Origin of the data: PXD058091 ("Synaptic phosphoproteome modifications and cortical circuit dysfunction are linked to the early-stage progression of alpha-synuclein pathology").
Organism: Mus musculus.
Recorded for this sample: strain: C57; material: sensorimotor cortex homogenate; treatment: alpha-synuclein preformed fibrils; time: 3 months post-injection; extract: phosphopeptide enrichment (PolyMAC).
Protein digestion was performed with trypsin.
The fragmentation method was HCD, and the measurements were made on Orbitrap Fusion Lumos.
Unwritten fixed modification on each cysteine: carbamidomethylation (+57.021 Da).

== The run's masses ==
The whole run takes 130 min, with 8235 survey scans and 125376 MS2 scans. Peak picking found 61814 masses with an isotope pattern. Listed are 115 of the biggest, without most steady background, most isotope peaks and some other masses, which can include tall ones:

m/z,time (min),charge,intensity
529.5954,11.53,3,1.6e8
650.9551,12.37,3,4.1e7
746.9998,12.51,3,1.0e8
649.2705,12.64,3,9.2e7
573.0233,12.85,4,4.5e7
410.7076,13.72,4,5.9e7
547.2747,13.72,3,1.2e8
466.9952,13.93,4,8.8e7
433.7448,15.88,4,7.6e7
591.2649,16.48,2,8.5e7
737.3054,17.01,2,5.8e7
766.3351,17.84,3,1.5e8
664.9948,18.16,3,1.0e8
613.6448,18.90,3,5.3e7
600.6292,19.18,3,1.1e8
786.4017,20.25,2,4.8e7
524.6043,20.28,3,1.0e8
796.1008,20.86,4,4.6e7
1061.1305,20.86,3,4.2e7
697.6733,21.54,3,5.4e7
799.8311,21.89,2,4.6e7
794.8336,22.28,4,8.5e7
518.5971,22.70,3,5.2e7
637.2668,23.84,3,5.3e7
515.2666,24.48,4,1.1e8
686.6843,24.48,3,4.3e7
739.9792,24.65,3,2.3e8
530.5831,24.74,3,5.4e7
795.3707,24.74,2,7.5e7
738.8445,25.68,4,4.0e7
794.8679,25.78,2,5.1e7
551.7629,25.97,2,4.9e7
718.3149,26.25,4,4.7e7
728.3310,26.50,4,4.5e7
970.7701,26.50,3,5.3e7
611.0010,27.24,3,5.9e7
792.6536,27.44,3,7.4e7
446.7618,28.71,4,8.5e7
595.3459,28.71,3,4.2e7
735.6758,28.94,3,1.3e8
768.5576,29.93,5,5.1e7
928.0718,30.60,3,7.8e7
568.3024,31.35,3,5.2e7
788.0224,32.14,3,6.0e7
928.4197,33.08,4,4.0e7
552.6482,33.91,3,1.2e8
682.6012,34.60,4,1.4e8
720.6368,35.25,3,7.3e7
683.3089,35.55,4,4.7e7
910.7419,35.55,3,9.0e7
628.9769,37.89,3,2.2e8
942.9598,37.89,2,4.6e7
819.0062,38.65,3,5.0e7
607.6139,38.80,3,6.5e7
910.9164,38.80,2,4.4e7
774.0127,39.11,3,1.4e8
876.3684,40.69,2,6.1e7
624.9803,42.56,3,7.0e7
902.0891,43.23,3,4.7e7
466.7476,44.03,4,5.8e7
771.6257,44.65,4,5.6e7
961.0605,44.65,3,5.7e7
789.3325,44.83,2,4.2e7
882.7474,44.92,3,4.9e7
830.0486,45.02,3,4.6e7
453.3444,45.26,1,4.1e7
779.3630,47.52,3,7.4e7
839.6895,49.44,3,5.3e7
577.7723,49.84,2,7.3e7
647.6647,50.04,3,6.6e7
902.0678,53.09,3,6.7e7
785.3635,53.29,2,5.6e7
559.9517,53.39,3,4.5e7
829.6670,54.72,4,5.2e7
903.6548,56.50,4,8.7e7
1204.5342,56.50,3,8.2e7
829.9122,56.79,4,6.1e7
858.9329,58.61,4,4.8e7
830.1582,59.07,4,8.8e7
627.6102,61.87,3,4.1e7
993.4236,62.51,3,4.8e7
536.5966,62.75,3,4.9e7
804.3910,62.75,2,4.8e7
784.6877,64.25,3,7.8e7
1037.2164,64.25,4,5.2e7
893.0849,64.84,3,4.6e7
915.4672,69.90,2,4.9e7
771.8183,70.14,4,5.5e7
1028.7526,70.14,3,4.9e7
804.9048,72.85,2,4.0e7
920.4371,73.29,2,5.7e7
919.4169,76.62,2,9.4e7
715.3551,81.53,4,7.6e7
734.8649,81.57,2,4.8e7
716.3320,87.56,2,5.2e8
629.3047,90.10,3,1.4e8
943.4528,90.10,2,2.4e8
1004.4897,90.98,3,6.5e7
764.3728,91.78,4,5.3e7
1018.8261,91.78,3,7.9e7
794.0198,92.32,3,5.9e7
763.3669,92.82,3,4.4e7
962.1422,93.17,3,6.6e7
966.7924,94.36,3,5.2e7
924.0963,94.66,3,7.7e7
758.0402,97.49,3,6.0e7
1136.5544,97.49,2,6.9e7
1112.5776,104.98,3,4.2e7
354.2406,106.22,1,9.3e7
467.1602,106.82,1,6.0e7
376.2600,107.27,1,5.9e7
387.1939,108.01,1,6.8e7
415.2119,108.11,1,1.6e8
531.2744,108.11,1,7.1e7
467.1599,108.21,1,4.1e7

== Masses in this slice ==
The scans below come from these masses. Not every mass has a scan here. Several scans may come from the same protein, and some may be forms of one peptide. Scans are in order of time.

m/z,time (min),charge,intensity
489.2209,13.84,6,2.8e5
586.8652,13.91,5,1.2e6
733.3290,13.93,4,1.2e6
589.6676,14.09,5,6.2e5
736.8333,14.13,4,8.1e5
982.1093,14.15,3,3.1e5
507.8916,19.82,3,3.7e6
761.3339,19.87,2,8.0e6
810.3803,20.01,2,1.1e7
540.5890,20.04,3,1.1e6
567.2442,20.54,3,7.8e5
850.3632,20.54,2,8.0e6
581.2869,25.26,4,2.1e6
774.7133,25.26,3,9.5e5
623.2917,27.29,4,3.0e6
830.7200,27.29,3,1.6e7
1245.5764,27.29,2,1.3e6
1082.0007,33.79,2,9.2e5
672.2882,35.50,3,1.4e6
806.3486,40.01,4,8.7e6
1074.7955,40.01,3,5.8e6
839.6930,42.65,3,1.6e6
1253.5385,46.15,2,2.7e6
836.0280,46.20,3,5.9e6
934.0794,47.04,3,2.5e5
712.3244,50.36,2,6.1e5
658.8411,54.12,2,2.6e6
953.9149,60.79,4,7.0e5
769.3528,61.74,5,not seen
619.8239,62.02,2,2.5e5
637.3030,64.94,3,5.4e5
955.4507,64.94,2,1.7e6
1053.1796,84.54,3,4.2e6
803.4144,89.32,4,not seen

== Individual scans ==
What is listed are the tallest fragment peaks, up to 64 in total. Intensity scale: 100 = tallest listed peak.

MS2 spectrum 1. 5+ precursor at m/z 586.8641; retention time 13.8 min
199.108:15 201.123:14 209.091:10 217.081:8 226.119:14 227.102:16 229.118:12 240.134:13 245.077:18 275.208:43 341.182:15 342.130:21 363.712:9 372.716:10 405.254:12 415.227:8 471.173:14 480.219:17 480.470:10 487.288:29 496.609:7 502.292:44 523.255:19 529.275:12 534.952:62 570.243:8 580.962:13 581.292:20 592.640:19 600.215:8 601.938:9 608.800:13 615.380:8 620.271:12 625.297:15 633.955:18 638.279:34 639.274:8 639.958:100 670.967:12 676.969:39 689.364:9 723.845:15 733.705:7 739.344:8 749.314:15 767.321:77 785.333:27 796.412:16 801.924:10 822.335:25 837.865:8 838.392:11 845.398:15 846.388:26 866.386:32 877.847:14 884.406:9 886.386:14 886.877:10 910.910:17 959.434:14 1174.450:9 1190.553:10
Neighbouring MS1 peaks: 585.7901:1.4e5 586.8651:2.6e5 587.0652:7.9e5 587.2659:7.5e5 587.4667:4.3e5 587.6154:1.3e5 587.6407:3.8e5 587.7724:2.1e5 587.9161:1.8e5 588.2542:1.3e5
What each peak is: y2 275.208, y4 487.288, y5 615.380, y6++ 372.716, y10 1190.553, y14++ 846.388, y15++ 910.910, y16++ 959.434, y16+++ 639.958, b7 785.333, b8 884.406, b11++ 620.271, y6-H2O++ 363.712, y14-NH3++ 837.865, b5-H2O 523.255, b6-H2O 638.279, b7-H2O 767.321, b8-H2O 866.386, internal-PE-CO 199.108, internal-EV-CO 201.123, internal-PE-H2O 209.091, internal-ED-CO 217.081, internal-PE 227.102, internal-EV 229.118, internal-ED 245.077, internal-KPD 341.182, internal-PED 342.130, internal-PEDE 471.173, internal-PEDEV 570.243, internal-PEDEE 600.215
Call: EGKPEDEVEPEDEEKSDEDEKPDKK
Posterior probability: 90%
Protein: Transcription elongation factor A protein-like 3 (Tceal3, Q8R0A5)

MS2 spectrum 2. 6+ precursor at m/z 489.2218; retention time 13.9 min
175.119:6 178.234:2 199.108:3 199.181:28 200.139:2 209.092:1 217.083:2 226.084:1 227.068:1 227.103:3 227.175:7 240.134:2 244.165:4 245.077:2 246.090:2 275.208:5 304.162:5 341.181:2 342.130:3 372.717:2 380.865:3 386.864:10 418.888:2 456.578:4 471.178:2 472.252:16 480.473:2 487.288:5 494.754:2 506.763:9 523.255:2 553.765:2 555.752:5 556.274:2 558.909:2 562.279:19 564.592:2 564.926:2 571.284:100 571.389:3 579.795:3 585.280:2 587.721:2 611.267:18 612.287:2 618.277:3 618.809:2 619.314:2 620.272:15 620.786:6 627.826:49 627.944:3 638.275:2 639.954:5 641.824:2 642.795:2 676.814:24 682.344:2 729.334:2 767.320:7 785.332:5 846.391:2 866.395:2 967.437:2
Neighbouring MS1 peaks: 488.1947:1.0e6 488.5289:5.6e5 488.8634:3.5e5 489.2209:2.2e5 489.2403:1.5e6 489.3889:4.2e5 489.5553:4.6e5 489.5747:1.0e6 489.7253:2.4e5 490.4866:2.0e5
Same neutral mass as scan 1, at another charge and at about the same time. The peaks in common include scan 1's b7, b11++, y2, y4, y6++, y14++ and y16+++.
What each peak is: y2 275.208, y4 487.288, y6++ 372.717, y8++ 494.754, y14++ 846.391, y14+++ 564.592, y16+++ 639.954, b7 785.332, b10++ 555.752, b11++ 620.272, b5-H2O 523.255, b6-H2O 638.275, b7-H2O 767.320, b8-H2O 866.395, b11-H2O++ 611.267, y14+++ isotope 564.926
Call: EGKPEDEVEPEDEEKSDEDEKPDKK
Posterior probability: 90%
Protein: Transcription elongation factor A protein-like 3 (Tceal3, Q8R0A5)

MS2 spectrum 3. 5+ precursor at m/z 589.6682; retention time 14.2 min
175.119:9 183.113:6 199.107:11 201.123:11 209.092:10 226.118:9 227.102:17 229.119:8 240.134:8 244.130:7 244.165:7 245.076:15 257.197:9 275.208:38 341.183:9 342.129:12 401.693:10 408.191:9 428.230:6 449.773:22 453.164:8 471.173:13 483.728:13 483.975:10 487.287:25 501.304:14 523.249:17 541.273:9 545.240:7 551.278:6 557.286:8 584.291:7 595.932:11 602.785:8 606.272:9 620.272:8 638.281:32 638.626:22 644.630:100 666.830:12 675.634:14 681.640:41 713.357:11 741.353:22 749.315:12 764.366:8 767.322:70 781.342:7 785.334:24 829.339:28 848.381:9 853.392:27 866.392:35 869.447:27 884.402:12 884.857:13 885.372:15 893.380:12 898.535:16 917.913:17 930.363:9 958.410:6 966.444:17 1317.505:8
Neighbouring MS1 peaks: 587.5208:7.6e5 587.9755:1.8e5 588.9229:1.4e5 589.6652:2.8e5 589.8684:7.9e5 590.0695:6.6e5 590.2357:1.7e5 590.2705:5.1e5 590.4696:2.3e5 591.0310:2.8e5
What each peak is: y2 275.208, y4 487.287, y10++ 602.785, y11++ 666.830, y14++ 853.392, y15++ 917.913, y16++ 966.444, y16+++ 644.630, b7 785.334, b8 884.402, b11++ 620.272, y2-H2O 257.197, y7-H2O++ 428.230, b5-H2O 523.249, b6-H2O 638.281, b7-H2O 767.322, b8-H2O 866.392, internal-PE-CO 199.107, internal-EV-CO 201.123, internal-PE-H2O 209.092, internal-PE 227.102, internal-EV 229.119, internal-DK 244.130, internal-ED 245.076, internal-KPD 341.183, internal-PED 342.129, internal-PEDE 471.173
Call: EGKPEDEVEPEDEEKSDEEEKPDKK
Posterior probability: 90%
Protein: a variant or close relative of Transcription elongation factor A protein-like 3 (Tceal3, Q8R0A5)

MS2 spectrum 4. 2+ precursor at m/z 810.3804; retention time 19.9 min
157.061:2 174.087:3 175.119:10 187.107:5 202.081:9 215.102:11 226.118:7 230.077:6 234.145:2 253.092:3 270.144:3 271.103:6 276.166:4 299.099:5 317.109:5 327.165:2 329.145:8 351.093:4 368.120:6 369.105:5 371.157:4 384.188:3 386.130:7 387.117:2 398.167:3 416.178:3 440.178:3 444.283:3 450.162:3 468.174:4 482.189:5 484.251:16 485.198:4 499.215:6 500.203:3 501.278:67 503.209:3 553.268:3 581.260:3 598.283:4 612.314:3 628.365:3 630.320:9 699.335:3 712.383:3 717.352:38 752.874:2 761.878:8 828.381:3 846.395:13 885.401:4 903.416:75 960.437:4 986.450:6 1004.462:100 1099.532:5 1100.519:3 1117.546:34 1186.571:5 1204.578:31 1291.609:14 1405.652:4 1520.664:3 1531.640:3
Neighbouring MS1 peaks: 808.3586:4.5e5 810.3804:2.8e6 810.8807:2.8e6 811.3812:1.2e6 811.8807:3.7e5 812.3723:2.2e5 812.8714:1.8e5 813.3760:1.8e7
What each peak is: y1 175.119, y2 276.166, y4 501.278, y5 630.320, y7 846.395, y9 1004.462, y10 1117.546, y11 1204.578, y12 1291.609, y13 1405.652, b2 215.102, b3 329.145, b4 416.178, b5 503.209, y4-NH3 484.251, y5-H2O 612.314, y7-H2O 828.381, y9-H2O 986.450, y10-H2O 1099.532, y10-NH3 1100.519, y11-H2O 1186.571, b4-H2O 398.167, b5-H2O 485.198, b6-H2O 598.283, b7-H2O 699.335, b9-H2O 885.401, a2 187.107, internal-NS-CO 174.087, internal-NS 202.081, internal-PQ 226.118, internal-DN 230.077, internal-DNS-H2O 299.099, internal-DNS 317.109, internal-PQT 327.165
Call: VDNSSLTGESEPQTR
Posterior probability: 99%
Protein: Sodium/potassium-transporting ATPase subunit alpha-3 (Atp1a3, Q6PIC6) (or a close relative)

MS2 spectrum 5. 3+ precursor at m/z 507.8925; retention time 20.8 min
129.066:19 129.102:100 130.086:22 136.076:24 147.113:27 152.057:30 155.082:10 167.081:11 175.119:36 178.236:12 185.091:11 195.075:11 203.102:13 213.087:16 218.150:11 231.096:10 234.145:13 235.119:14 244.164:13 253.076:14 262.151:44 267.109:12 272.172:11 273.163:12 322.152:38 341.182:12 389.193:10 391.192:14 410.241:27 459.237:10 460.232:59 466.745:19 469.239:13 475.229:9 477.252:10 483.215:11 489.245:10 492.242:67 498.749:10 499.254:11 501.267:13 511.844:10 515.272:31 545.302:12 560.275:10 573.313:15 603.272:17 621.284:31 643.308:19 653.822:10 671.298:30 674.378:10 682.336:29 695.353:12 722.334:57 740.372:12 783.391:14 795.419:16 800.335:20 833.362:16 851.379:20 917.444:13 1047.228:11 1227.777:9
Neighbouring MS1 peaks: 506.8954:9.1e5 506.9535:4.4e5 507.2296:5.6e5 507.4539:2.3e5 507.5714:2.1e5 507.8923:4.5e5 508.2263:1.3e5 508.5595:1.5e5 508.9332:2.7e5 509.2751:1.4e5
What each peak is: y1 175.119, y2 262.151, y3 391.192, y4 492.242, y5 621.284, y6 722.334, y7 851.379, b5 671.298, b6 800.335, y5-H2O 603.272, y7-H2O 833.362, b4-H3PO4 460.232, b5-H3PO4 573.313, precursor-H3PO4+++ 475.229, Imm-Y 136.076
Call: ARS[Phospho]YIETETESR
Posterior probability: 99%
Protein: Ankyrin-2 (Ank2, Q8C8R3)

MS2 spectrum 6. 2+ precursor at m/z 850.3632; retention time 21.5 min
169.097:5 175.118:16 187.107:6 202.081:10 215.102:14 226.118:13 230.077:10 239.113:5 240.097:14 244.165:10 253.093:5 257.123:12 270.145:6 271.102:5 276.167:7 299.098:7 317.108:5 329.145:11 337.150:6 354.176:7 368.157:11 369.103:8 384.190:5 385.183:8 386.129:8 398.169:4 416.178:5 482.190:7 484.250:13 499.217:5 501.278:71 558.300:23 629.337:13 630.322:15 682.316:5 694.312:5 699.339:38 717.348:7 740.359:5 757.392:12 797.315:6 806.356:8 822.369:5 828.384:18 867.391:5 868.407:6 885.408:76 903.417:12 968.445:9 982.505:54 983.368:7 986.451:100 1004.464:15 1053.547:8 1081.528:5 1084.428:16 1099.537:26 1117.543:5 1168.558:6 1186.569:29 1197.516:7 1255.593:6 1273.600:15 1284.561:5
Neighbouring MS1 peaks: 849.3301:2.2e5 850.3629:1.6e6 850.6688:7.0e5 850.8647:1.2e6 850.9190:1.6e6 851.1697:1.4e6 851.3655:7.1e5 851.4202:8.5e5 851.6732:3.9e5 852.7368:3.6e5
Against scan 4, this peptide measures about 79.97 Da heavier. The peaks in common include that scan's b2, b3, b4, y1, y2, y4 and y5. Shifted by that mass: that scan's y9 to 1084.428, y10 to 1197.516, y11 to 1284.561.
What each peak is: y1 175.118, y2 276.167, y4 501.278, y5 630.322, y6 797.315, y8 983.368, y9 1084.428, y10 1197.516, y11 1284.561, b2 215.102, b3 329.145, b4 416.178, b7 717.348, b9 903.417, y4-NH3 484.250, y7-H3PO4 828.384, y9-H3PO4 986.451, y10-H3PO4 1099.537, y11-H3PO4 1186.569, y12-H3PO4 1273.600, y13-H3PO4++ 694.312, b4-H2O 398.169, b7-H2O 699.339, b9-H2O 885.408, a2 187.107, internal-NS 202.081, internal-DN 230.077, internal-DNS-H2O 299.098, internal-DNS 317.108
Call: VDNSSLTGES[Phospho]EPQTR
Posterior probability: 99%
Protein: Sodium/potassium-transporting ATPase subunit alpha-3 (Atp1a3, Q6PIC6) (or a close relative)
Likely also present: QPQTQQQQQQQQQQQGLGQQAPQQAPSQAR (4+, m/z 850.67): b2 226.118, b3 354.176, y5 558.300, y6 629.337, y7 757.392, y9 982.505, y10 1053.547

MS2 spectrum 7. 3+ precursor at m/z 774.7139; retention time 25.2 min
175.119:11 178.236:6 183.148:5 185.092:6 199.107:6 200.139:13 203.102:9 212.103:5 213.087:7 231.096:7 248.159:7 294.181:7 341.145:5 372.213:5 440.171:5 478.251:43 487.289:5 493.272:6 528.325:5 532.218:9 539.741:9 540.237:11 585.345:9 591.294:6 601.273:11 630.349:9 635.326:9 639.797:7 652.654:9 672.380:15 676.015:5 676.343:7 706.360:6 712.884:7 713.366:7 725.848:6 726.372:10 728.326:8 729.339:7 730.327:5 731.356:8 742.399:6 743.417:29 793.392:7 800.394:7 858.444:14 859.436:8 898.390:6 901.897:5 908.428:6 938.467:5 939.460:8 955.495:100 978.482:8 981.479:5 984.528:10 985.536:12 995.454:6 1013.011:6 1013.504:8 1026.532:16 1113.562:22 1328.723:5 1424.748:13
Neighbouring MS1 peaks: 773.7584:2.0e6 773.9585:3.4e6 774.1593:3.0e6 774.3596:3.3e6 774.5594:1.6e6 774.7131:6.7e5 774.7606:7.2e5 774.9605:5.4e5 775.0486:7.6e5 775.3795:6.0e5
What each peak is: y1 175.119, y4 528.325, y5 585.345, y6 672.380, y7 743.417, y7++ 372.213, y8 858.444, y9 955.495, y9++ 478.251, y10 1026.532, y11 1113.562, y14 1424.748, y14++ 712.884, b2 200.139, b8 898.390, y9-NH3 938.467, y20-H3PO4++ 1013.011, b10-H2O++ 539.741, b10-NH3++ 540.237, b12-H2O++ 639.797, b13-H3PO4++ 635.326, internal-PD-CO 185.092, internal-PT 199.107, internal-PD 213.087
Call: AKPS[Phospho]PEHAPTISAPDASGPQKR
Posterior probability: 99%
Protein: Peroxisomal biogenesis factor 19 (Pex19, Q8VCI5)

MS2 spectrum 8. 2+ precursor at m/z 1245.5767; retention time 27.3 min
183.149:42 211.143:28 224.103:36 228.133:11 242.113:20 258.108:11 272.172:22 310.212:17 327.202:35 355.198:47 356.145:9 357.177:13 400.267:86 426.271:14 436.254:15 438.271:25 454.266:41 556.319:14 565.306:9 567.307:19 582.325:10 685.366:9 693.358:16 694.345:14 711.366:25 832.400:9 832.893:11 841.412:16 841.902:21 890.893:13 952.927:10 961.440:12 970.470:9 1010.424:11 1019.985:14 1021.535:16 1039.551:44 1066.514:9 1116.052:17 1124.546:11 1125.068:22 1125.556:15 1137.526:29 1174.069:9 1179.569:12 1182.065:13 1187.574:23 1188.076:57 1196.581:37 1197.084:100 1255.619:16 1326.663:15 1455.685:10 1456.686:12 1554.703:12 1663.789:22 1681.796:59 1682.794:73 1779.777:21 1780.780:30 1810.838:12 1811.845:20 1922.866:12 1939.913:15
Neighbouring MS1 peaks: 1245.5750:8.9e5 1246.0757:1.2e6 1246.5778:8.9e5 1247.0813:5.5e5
What each peak is: y3 400.267, y15 1779.777, b3 242.113, b4 355.198, b5 454.266, b6 582.325, b7 711.366, b10 1066.514, y5-H3PO4 556.319, y6-H3PO4 685.366, y9-H3PO4 1039.551, y11-H3PO4 1255.619, y12-H3PO4 1326.663, y15-H3PO4 1681.796, y15-H3PO4++ 841.412, y16-H3PO4 1810.838, y17-NH3++ 1010.424, b3-H2O 224.103, b5-H2O 436.254, b7-H2O 693.358, b7-NH3 694.345, a4 327.202, a5 426.271, precursor-H3PO4++ 1196.581, internal-PI-CO 183.149, internal-PI 211.143, internal-VQ 228.133, internal-QE 258.108, internal-PIV 310.212, internal-EPE 356.145, internal-VQE 357.177, internal-PIVQ 438.271, precursor-H3PO4++ isotope 1197.084, y15-H3PO4 isotope 1682.794, y15 isotope 1780.780, y16-H3PO4 isotope 1811.845
Call: GSPIVQEPEEASEPKEESS[Phospho]PRK
Posterior probability: 95%
Protein: Ankyrin-2 (Ank2, Q8C8R3)

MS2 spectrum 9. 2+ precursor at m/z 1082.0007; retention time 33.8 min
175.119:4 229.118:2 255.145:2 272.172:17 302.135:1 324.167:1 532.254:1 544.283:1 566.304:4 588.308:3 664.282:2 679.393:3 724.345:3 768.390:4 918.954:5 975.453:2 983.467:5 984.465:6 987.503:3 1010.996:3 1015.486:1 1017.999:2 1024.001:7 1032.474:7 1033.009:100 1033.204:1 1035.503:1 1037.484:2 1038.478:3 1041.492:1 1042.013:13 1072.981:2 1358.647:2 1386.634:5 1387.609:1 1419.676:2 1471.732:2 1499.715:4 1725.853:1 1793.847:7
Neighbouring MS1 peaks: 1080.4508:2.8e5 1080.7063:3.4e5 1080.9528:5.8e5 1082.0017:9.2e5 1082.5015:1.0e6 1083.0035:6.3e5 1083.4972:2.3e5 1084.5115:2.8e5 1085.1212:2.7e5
What each peak is: y1 175.119, y2 272.172, y5 664.282, b2 229.118, b9 1032.474, b12 1386.634, b13 1499.715, y2-NH3 255.145, y5-H3PO4 566.304, y6-H3PO4 679.393, y13-H3PO4++ 768.390, y16-H3PO4++ 918.954, y17-H3PO4++ 983.467, b16-H3PO4 1793.847, precursor-H3PO4++ 1033.009, internal-ETA 302.135
Call: VETAEVCSRPQELPQS[Phospho]PR
Posterior probability: 90%
Protein: Ubiquitin carboxyl-terminal hydrolase MINDY-1 (Mindy1, Q76LS9)

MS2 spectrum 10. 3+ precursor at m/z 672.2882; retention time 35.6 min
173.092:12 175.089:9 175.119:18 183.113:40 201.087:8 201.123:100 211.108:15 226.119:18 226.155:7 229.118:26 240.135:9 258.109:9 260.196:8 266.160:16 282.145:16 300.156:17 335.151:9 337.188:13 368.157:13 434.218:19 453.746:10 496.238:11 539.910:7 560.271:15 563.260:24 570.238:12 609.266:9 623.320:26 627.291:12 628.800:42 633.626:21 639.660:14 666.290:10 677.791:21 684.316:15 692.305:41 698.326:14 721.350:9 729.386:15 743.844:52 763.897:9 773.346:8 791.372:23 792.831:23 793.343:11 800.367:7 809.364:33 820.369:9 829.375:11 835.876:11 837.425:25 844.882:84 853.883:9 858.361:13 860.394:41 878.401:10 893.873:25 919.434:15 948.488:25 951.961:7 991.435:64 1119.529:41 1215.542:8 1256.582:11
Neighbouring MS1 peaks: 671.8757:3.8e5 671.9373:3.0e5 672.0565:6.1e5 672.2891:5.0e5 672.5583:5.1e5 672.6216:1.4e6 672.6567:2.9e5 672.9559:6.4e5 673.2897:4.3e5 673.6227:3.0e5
What each peak is: y1 175.119, y2 335.151, y3 434.218, y4 563.260, y5 692.305, y6 791.372, y10++ 677.791, y12++ 792.831, y13++ 858.361, y14++ 893.873, b2 229.118, b3 300.156, y7-H3PO4 860.394, y8-H3PO4 991.435, y9-H3PO4 1119.529, y9-H3PO4++ 560.271, y10-H3PO4 1256.582, y10-H3PO4++ 628.800, y12-H3PO4++ 743.844, y13-H3PO4++ 809.364, y14-H3PO4++ 844.882, b2-H2O 211.108, b3-H2O 282.145, a2 201.123, precursor-H2O+++ 666.290, internal-HK 266.160, internal-TEH 368.157
Call: EVAMTEHKMS[Phospho]VEEVCR
Posterior probability: 99%
Protein: Sodium/potassium-transporting ATPase subunit alpha-3 (Atp1a3, Q6PIC6)

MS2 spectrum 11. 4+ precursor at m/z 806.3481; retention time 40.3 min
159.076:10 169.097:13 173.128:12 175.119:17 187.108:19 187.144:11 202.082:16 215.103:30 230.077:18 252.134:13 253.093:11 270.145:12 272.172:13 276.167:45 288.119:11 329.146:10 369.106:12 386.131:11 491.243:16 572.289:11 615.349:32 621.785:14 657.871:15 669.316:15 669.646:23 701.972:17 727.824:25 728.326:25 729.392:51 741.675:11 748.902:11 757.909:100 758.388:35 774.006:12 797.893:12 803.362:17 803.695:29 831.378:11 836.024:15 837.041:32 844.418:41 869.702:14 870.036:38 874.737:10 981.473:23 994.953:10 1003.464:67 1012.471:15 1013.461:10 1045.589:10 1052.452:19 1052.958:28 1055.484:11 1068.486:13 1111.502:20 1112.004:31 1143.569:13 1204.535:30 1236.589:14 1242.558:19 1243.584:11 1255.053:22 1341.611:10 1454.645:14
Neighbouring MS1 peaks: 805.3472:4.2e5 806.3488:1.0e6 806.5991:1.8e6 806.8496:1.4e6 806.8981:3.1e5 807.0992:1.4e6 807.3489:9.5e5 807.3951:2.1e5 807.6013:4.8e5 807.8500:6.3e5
Compared with scan 6, this peptide measures about 1522.65 Da heavier. Recurring here: scan 6's b2, b3, y1 and y2.
What each peak is: y1 175.119, y2 276.167, y5 615.349, y6 729.392, y7 844.418, y8 981.473, y8++ 491.243, y10 1242.558, y10++ 621.785, y12 1454.645, y12++ 727.824, y17++ 1052.452, y17+++ 701.972, y19+++ 774.006, y21+++ 836.024, y22+++ 869.702, b2 215.103, b3 329.146, y17-H3PO4++ 1003.464, y19-H3PO4++ 1111.502, y21-H3PO4++ 1204.535, y22-H3PO4++ 1255.053, a2 187.108, internal-TG 159.076, internal-NS 202.082, internal-DN 230.077, internal-HD 253.093, internal-TGE 288.119, y12++ isotope 728.326, y22+++ isotope 870.036, y17++ isotope 1052.958, y19-H3PO4++ isotope 1112.004
Call: VDNSSLTGESEPQTRS[Phospho]PDCTHDNPLETR
Posterior probability: 85%
Close rivals: VDNSSLTGESEPQT[Phospho]RSPDCTHDNPLETR (15%)
These differ only in where the modification sits.
Protein: Sodium/potassium-transporting ATPase subunit alpha-3 (Atp1a3, Q6PIC6)

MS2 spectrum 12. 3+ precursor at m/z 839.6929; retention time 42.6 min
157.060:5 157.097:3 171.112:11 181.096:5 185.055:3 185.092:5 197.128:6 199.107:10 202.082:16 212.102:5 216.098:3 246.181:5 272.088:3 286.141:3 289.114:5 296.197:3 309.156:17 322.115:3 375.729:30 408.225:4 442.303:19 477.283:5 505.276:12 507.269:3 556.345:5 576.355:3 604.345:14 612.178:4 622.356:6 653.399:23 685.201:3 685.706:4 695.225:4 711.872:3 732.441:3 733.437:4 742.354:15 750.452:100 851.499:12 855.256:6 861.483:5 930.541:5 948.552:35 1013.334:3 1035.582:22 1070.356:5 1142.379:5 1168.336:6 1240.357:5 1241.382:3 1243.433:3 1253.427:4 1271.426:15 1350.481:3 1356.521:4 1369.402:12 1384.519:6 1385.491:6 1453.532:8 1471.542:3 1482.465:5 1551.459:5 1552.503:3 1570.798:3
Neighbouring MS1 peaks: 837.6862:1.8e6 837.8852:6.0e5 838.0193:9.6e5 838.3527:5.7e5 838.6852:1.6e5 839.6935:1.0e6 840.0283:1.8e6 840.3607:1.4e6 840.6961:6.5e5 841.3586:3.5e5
What each peak is: y2 246.181, y4 442.303, y5 556.345, y6 653.399, y7 750.452, y7++ 375.729, y8 851.499, y9 948.552, y10 1035.582, b2 202.082, b3 289.114, b10 1240.357, b11 1369.402, b11++ 685.201, y9-H2O 930.541, b2-NH3 185.055, b3-NH3 272.088, b9-H3PO4 1013.334, b10-H3PO4 1142.379, b11-H3PO4 1271.426, b12-H3PO4 1384.519, b13-H3PO4 1471.542, b13-NH3 1552.503, internal-SP-CO 157.097, internal-PT-CO 171.112, internal-PT-H2O 181.096, internal-SP 185.092, internal-PV 197.128, internal-PT 199.107, internal-PN 212.102, internal-SQ 216.098, internal-SPT 286.141, internal-PVV 296.197, internal-PPN 309.156, internal-PNPV 408.225, internal-PPNPV 505.276, internal-PPNPVV 604.345, b11++ isotope 685.706
Call: SNSQCDS[Phospho]HDEEISPTPPNPVVK
Posterior probability: 95%
Protein: cAMP-dependent protein kinase type I-beta regulatory subunit (Prkar1b, P12849)

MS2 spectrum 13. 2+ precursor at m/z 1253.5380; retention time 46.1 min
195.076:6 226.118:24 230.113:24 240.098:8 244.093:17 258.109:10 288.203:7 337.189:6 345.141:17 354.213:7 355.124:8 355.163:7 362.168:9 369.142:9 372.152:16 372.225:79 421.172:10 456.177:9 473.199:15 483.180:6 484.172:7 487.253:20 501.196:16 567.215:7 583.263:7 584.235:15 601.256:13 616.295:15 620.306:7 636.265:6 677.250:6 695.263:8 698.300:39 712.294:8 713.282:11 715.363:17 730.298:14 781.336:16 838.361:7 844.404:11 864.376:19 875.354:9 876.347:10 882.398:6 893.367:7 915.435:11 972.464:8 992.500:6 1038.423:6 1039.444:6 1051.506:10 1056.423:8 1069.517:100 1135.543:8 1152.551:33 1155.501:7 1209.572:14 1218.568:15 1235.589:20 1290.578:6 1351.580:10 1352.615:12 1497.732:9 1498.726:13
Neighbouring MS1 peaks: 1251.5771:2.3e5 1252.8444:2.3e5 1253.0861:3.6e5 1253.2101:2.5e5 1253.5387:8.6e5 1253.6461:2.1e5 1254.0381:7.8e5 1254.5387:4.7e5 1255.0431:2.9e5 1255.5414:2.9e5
What each peak is: y3 372.225, y4 487.253, y5 616.295, y6 715.363, y7 844.404, y8 915.435, y9 972.464, y10 1069.517, y12 1351.580, b2 230.113, b3 345.141, b4 473.199, b5 601.256, b6 730.298, b7 893.367, b8 1056.423, b9 1155.501, y3-H2O 354.213, y10-H2O 1051.506, y11-H3PO4 1152.551, b4-NH3 456.177, b5-NH3 584.235, b6-H2O 712.294, b6-NH3 713.282, b7-H2O 875.354, b7-NH3 876.347, b8-H2O 1038.423, internal-PQ 226.118, internal-QE-H2O 240.098, internal-QD 244.093, internal-QE 258.109, internal-PGAE 355.163, internal-QDQ 372.152, internal-QEY 421.172, internal-DQQE 501.196
Call: TQDQQEYYVTT[Phospho]PGAEVEDPQK
Posterior probability: 95%
Protein: Ankyrin-2 (Ank2, Q8C8R3)

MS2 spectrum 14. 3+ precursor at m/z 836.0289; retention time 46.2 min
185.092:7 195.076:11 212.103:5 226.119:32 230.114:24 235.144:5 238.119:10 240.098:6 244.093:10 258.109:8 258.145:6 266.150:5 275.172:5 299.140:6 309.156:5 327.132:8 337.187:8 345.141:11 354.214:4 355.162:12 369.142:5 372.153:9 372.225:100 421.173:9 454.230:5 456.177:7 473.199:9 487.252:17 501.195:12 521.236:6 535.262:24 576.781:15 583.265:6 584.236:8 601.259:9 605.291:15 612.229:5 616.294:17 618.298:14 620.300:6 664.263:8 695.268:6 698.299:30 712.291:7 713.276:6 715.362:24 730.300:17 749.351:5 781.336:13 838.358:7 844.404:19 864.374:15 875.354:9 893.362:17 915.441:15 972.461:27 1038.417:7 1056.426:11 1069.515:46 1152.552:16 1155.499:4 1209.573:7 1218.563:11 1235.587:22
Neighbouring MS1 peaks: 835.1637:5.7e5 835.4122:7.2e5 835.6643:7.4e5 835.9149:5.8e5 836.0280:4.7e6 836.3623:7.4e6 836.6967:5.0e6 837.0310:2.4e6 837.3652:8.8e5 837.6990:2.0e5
Same neutral mass as scan 13, in a different charge state and at about the same time. Shared peaks include scan 13's y3, y4, y5, y6, y7, y8, y9 and y10.
What each peak is: y2 275.172, y3 372.225, y4 487.252, y5 616.294, y6 715.362, y7 844.404, y8 915.441, y9 972.461, y10 1069.515, y10++ 535.262, b2 230.114, b3 345.141, b4 473.199, b5 601.259, b6 730.300, b7 893.362, b8 1056.426, b9 1155.499, y2-NH3 258.145, y3-H2O 354.214, y11-H3PO4 1152.552, y11-H3PO4++ 576.781, b2-H2O 212.103, b3-H2O 327.132, b4-NH3 456.177, b5-NH3 584.236, b6-H2O 712.291, b6-NH3 713.276, b7-H2O 875.354, b8-H2O 1038.417, internal-PQ 226.119, internal-QE-H2O 240.098, internal-QD 244.093, internal-QE 258.109, internal-PGAE 355.162, internal-QDQ 372.153, internal-QEY 421.173, internal-PGAEV 454.230, internal-DQQE 501.195
Call: TQDQQEYYVTT[Phospho]PGAEVEDPQK
Posterior probability: 98%
Protein: Ankyrin-2 (Ank2, Q8C8R3)

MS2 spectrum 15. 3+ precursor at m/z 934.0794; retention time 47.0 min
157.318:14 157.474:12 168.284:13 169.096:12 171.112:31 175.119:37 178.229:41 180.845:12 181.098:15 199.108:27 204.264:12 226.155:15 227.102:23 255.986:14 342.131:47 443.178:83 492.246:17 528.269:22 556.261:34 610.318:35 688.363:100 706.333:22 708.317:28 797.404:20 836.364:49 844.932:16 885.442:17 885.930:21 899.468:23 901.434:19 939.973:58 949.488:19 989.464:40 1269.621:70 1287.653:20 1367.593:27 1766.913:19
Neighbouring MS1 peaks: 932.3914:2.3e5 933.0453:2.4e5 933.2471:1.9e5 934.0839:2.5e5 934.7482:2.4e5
What each peak is: y1 175.119, y4 492.246, y6 688.363, y11 1367.593, b2 199.108, b4 443.178, b5 556.261, y11-H3PO4 1269.621, y17-H3PO4++ 939.973, b2-H2O 181.098, a2 171.112, a5 528.269, internal-KP 226.155, internal-PE 227.102, internal-PED 342.131, internal-PPEGTK 610.318
Call: TPEDIST[Phospho]PPEGTKPCLQT[Phospho]PVTSER
Posterior probability: 75%
Close rivals: TPEDIS[Phospho]TPPEGTKPCLQT[Phospho]PVTSER (15%)
These differ only in where the modification sits.
Protein: Ankyrin-2 (Ank2, Q8C8R3)

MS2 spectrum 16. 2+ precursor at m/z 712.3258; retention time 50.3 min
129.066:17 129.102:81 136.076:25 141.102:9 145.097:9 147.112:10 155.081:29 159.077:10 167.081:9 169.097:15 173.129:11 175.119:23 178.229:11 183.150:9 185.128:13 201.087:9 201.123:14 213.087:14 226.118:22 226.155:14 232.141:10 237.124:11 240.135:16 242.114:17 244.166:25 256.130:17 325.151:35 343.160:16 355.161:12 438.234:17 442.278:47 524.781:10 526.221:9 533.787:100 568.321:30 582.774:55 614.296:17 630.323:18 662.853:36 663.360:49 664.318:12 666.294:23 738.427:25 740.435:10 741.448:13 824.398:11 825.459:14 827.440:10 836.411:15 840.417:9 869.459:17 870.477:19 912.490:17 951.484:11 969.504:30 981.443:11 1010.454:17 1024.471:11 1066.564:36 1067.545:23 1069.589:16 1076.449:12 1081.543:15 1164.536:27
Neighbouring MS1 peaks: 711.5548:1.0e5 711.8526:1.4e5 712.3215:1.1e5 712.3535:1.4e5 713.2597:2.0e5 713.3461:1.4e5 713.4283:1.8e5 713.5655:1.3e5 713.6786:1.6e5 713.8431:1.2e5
What each peak is: y1 175.119, y2 232.141, y4 442.278, y6 666.294, y8 836.411, y10 1010.454, y12 1164.536, y12++ 582.774, b2 129.066, y6-H3PO4 568.321, y8-H3PO4 738.427, y9-H3PO4 825.459, y10-H3PO4 912.490, y11-H3PO4 969.504, y12-H3PO4 1066.564, y12-H3PO4++ 533.787, b12-H3PO4 981.443, internal-PGS 242.114
Call: AGMPGSSGLGS[Phospho]PLGR
Posterior probability: 99%
Protein: Bridge-like lipid transfer protein family member 1 (Bltp1, A2AAE1)

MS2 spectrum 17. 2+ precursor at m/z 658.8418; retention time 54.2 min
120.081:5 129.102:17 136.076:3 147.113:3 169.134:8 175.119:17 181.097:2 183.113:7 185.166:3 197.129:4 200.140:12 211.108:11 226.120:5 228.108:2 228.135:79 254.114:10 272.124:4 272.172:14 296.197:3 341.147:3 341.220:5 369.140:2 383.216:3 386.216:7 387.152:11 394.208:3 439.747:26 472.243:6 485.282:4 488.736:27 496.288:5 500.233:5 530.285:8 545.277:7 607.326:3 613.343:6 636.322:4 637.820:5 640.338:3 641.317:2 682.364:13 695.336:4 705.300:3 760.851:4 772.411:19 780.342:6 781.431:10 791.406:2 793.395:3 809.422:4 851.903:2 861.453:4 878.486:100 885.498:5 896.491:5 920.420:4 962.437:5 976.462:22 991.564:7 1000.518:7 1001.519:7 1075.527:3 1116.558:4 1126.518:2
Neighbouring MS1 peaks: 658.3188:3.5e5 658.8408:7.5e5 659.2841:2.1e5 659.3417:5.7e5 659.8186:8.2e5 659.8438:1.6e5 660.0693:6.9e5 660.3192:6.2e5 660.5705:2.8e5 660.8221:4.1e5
What each peak is: y1 175.119, y2 272.172, y3 386.216, y4 485.282, y5 613.343, y6 780.342, y8 976.462, y8++ 488.736, y9++ 545.277, b2 228.135, b3 341.220, y6-H3PO4 682.364, y7-H3PO4 781.431, y8-H3PO4 878.486, y8-H3PO4++ 439.747, y9-H3PO4 991.564, y9-H3PO4++ 496.288, b2-NH3 211.108, a2 200.140, internal-PV-CO 169.134, internal-PV 197.129, internal-PVS[Phospho]QVN 705.300
Call: LNIPVS[Phospho]QVNPR
Posterior probability: 99%
Protein: Sodium/potassium-transporting ATPase subunit alpha-3 (Atp1a3, Q6PIC6) (or a close relative)

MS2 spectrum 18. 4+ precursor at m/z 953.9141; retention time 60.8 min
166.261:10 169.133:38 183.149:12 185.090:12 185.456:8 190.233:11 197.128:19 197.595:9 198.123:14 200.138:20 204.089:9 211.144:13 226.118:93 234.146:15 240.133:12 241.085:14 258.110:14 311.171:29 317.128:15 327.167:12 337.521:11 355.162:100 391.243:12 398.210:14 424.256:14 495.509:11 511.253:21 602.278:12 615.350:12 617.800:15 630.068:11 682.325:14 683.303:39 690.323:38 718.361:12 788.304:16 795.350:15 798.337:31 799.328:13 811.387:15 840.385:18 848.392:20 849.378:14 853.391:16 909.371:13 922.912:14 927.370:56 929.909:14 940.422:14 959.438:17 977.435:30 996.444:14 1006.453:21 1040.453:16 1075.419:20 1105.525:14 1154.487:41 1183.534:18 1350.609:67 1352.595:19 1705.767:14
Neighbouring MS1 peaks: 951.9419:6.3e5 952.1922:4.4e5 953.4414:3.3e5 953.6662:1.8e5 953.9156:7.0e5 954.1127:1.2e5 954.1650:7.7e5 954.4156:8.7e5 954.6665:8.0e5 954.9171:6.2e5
What each peak is: y2 234.146, y4 511.253, y6 683.303, y7 798.337, y8 927.370, y9 1040.453, y10 1154.487, y12 1350.609, b6 788.304, b9 1075.419, y8-H2O 909.371, y14-H2O++ 795.350, b6-H3PO4 690.323, b8-H3PO4 848.392, b9-H3PO4 977.435, b10-H3PO4 1105.525, b11-H3PO4++ 617.800, b17-H3PO4++ 940.422, a3 391.243, internal-PVN 311.171, internal-MQG 317.128, internal-PQE 355.162, internal-PVNI 424.256
Call: RYVS[Phospho]SDGTEKEEVTMQGMPQEPVNIEDGDNYSK
Posterior probability: 55%
Close rivals: RYVSS[Phospho]DGTEKEEVTMQGMPQEPVNIEDGDNYSK (35%)
These differ only in where the modification sits.
Protein: Ankyrin-2 (Ank2, Q8C8R3)

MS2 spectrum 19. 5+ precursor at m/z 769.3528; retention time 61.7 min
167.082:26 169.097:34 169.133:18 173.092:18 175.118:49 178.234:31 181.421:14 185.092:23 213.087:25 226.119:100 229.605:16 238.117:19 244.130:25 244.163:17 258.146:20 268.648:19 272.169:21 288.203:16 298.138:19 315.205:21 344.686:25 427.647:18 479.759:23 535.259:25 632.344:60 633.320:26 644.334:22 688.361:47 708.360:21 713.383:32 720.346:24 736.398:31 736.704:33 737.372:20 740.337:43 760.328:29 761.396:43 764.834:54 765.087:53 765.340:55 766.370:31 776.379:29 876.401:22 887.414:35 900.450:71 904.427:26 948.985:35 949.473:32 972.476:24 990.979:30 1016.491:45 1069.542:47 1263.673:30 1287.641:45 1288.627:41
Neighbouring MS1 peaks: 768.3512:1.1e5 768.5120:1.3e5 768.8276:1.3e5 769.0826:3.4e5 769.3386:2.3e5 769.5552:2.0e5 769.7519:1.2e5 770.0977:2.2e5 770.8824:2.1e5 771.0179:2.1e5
What each peak is: y1 175.118, y6 688.361, y6++ 344.686, y11 1287.641, y11++ 644.334, y12++ 708.360, y16++ 900.450, y17++ 948.985, b2 173.092, b3 244.130, b3-H2O 226.119, b8-H2O 737.372
Call: ATAVPDSLCKT[Phospho]PEDIST[Phospho]PPEGTKPCLQTPVTSER
Posterior probability: 15%
Close rivals: ATAVPDS[Phospho]LCKT[Phospho]PEDISTPPEGTKPCLQTPVTSER (10%); ATAVPDSLCKT[Phospho]PEDIS[Phospho]TPPEGTKPCLQTPVTSER (10%); ATAVPDS[Phospho]LCKTPEDIST[Phospho]PPEGTKPCLQTPVTSER (10%); other (55%)
These differ only in where the modification sits.
Protein: Ankyrin-2 (Ank2, Q8C8R3), if the peptide is right

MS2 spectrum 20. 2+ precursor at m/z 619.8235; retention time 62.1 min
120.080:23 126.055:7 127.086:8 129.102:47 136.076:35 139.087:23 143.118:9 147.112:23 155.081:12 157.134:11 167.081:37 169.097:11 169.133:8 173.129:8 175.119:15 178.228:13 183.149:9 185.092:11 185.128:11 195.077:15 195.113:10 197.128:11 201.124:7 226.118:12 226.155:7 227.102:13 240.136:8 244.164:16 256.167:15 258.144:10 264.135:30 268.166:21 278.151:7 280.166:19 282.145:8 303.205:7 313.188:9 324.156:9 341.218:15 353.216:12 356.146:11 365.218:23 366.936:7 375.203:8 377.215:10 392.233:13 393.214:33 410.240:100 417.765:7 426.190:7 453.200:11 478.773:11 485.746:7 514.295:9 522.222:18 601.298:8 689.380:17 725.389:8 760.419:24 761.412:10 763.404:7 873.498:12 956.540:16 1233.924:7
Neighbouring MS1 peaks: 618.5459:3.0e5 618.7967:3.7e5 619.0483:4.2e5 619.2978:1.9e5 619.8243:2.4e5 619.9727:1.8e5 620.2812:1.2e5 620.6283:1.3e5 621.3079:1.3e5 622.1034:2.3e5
What each peak is: y1 147.112, y3 303.205, y7 689.380, y8 760.419, y9 873.498, b2 185.128, y1-H2O 129.102, y10-H3PO4 956.540, y10-H3PO4++ 478.773, y11-H3PO4++ 514.295, b3-H3PO4 268.166, a2 157.134
Call: IAT[Phospho]LASGLEVGK
Posterior probability: 99%
Protein: Sodium/potassium-transporting ATPase subunit alpha-3 (Atp1a3, Q6PIC6)

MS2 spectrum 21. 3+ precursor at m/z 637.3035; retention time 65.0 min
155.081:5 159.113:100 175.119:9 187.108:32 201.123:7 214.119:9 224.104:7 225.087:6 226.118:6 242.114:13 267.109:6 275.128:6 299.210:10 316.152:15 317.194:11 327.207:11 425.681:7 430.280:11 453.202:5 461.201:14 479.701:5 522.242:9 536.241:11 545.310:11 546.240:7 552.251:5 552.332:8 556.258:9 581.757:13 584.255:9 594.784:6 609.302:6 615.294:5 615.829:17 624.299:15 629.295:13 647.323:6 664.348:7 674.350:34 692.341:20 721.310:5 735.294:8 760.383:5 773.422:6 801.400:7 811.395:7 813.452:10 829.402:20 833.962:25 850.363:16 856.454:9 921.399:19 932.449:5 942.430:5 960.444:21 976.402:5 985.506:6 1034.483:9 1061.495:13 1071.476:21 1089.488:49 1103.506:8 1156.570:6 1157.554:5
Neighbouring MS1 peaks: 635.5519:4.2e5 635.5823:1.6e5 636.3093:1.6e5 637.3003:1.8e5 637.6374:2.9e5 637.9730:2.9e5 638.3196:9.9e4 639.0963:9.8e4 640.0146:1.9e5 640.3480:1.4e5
What each peak is: y1 175.119, y3 317.194, y4 430.280, y5 545.310, y6 674.350, y7 773.422, b3 214.119, b4 327.207, y8-H3PO4 856.454, y9-H3PO4 985.506, y11-H3PO4 1156.570, a4 299.210
Call: GVGIISEGNET[Phospho]VEDIAAR
Posterior probability: 90%
Close rivals: GVGIIS[Phospho]EGNETVEDIAAR (5%)
These differ only in where the modification sits.
Protein: Sodium/potassium-transporting ATPase subunit alpha-3 (Atp1a3, Q6PIC6) (or a close relative)

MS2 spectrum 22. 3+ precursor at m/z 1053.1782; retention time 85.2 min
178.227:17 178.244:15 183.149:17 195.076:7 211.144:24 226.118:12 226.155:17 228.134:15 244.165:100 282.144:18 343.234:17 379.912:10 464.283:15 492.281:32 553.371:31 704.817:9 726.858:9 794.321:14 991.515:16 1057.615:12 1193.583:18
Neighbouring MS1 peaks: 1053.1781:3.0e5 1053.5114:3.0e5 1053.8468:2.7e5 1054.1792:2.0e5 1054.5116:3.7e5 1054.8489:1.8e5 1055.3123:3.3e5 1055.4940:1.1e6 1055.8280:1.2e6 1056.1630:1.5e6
What each peak is: y2 244.165, y3 343.234, y5 553.371, b2 228.134, y2-H2O 226.155, internal-PL-CO 183.149, internal-PL 211.144, internal-QP 226.118, internal-PPS 282.144, internal-PPSPL 492.281
Call: VQPPSPLPSSIDSNSS[Phospho]PEEATQFQPIVPK via the M+1 peak
Posterior probability: 20%
Close rivals: VQPPS[Phospho]PLPSSIDSNSSPEEATQFQPIVPK via the M+1 peak (15%); VQPPSPLPSSIDSNS[Phospho]SPEEATQFQPIVPK via the M+1 peak (5%); other (60%)
These differ only in where the modification sits.
Protein: Ankyrin-2 (Ank2, Q8C8R3), if the peptide is right

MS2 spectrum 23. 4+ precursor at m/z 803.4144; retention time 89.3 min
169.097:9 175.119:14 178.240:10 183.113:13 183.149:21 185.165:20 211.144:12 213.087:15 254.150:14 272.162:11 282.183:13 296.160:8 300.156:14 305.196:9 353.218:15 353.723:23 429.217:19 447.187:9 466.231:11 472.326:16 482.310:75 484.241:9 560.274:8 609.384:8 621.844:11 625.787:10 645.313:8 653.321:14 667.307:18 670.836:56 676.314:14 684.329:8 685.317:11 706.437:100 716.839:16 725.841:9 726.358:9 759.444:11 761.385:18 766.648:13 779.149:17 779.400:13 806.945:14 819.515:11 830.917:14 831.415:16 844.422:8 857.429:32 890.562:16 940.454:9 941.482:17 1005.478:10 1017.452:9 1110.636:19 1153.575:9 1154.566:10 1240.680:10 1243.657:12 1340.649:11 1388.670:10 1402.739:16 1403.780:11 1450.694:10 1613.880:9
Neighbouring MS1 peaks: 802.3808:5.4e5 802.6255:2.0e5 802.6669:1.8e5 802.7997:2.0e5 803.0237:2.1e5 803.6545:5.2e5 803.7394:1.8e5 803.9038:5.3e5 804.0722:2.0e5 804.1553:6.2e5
What each peak is: y1 175.119, y4 482.310, y7 857.429, y7++ 429.217, y12 1340.649, y12++ 670.836, b12 1153.575, y5-H2O 645.313, y7-H3PO4 759.444, y12-H3PO4++ 621.844, b3-H2O 282.183, b4-H2O 353.218, a2 185.165, internal-ISA-H2O 254.150, internal-ISA 272.162, internal-PPT 296.160, internal-PDYA 447.187, internal-PPTST 484.241
Call: VISAPVSDATPDYAVVTALPPTSTPPT[Phospho]PPLR
Posterior probability: 60%
Close rivals: other (40%)
Protein: Protein enabled homolog (Enah, Q03173), if the peptide is right

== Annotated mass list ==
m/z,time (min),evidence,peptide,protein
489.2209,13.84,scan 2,EGKPEDEVEPEDEEKSDEDEKPDKK,Tceal3
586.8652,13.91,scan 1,EGKPEDEVEPEDEEKSDEDEKPDKK,Tceal3
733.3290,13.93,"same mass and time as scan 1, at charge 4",EGKPEDEVEPEDEEKSDEDEKPDKK,Tceal3
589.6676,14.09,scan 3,EGKPEDEVEPEDEEKSDEEEKPDKK,a variant or close relative of Tceal3
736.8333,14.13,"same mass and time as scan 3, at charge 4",EGKPEDEVEPEDEEKSDEEEKPDKK,a variant or close relative of Tceal3
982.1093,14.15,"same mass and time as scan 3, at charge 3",EGKPEDEVEPEDEEKSDEEEKPDKK,a variant or close relative of Tceal3
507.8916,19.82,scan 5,ARS[Phospho]YIETETESR,Ank2
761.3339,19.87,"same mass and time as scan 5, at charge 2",ARS[Phospho]YIETETESR,Ank2
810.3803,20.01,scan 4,VDNSSLTGESEPQTR,Atp1a3 (or a close relative)
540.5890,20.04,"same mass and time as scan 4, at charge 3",VDNSSLTGESEPQTR,Atp1a3 (or a close relative)
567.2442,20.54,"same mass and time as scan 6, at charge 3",VDNSSLTGES[Phospho]EPQTR,Atp1a3 (or a close relative)
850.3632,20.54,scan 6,VDNSSLTGES[Phospho]EPQTR,Atp1a3 (or a close relative)
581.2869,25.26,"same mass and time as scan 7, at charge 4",AKPS[Phospho]PEHAPTISAPDASGPQKR,Pex19
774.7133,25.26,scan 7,AKPS[Phospho]PEHAPTISAPDASGPQKR,Pex19
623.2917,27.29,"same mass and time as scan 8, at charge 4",GSPIVQEPEEASEPKEESS[Phospho]PRK,Ank2
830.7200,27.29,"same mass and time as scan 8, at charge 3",GSPIVQEPEEASEPKEESS[Phospho]PRK,Ank2
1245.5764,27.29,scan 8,GSPIVQEPEEASEPKEESS[Phospho]PRK,Ank2
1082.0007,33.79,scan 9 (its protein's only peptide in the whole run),VETAEVCSRPQELPQS[Phospho]PR,Mindy1 (rests on one peptide)
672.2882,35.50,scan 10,EVAMTEHKMS[Phospho]VEEVCR,Atp1a3
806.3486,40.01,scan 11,VDNSSLTGESEPQTRS[Phospho]PDCTHDNPLETR (site uncertain),Atp1a3
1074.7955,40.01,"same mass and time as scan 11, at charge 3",VDNSSLTGESEPQTRS[Phospho]PDCTHDNPLETR (site uncertain),Atp1a3
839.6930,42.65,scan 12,SNSQCDS[Phospho]HDEEISPTPPNPVVK,Prkar1b
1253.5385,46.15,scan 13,TQDQQEYYVTT[Phospho]PGAEVEDPQK,Ank2
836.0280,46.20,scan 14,TQDQQEYYVTT[Phospho]PGAEVEDPQK,Ank2
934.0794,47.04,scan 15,TPEDIST[Phospho]PPEGTKPCLQT[Phospho]PVTSER (site uncertain),Ank2
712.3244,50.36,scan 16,AGMPGSSGLGS[Phospho]PLGR,Bltp1
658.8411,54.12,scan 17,LNIPVS[Phospho]QVNPR,Atp1a3 (or a close relative)
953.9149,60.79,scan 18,RYVS[Phospho]SDGTEKEEVTMQGMPQEPVNIEDGDNYSK (site uncertain),Ank2
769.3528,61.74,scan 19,ATAVPDSLCKT[Phospho]PEDIST[Phospho]PPEGTKPCLQTPVTSER (only a guess),"Ank2, if the peptide is right"
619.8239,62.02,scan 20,IAT[Phospho]LASGLEVGK,Atp1a3
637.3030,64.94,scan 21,GVGIISEGNET[Phospho]VEDIAAR (site uncertain),Atp1a3 (or a close relative)
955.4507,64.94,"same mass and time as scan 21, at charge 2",GVGIISEGNET[Phospho]VEDIAAR (site uncertain),Atp1a3 (or a close relative)
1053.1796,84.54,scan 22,VQPPSPLPSSIDSNSS[Phospho]PEEATQFQPIVPK via the M+1 peak (only a guess),"Ank2, if the peptide is right"
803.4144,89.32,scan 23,VISAPVSDATPDYAVVTALPPTSTPPT[Phospho]PPLR (uncertain),"Enah, if the peptide is right"

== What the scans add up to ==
- Scans 1, 2 and 3: 2 peptides of Transcription elongation factor A protein-like 3 (Tceal3, Q8R0A5) or of its close relatives.
- Scans 4, 6, 10, 11, 17, 20 and 21: 6 peptides of Sodium/potassium-transporting ATPase subunit alpha-3 (Atp1a3, Q6PIC6). These scans cover residues 28-43, 203-230, 260-271 and 620-648 of its 1013 residues. 3 of the peptides could also come from a close relative.
- Scans 5, 8, 13, 14, 15 and 18: 5 peptides of Ankyrin-2 (Ank2, Q8C8R3). These scans cover residues 3360-3371, 3708-3728, 3739-3784 and 3847-3879 of its 3898 residues. Scans 19 and 22 may belong here too.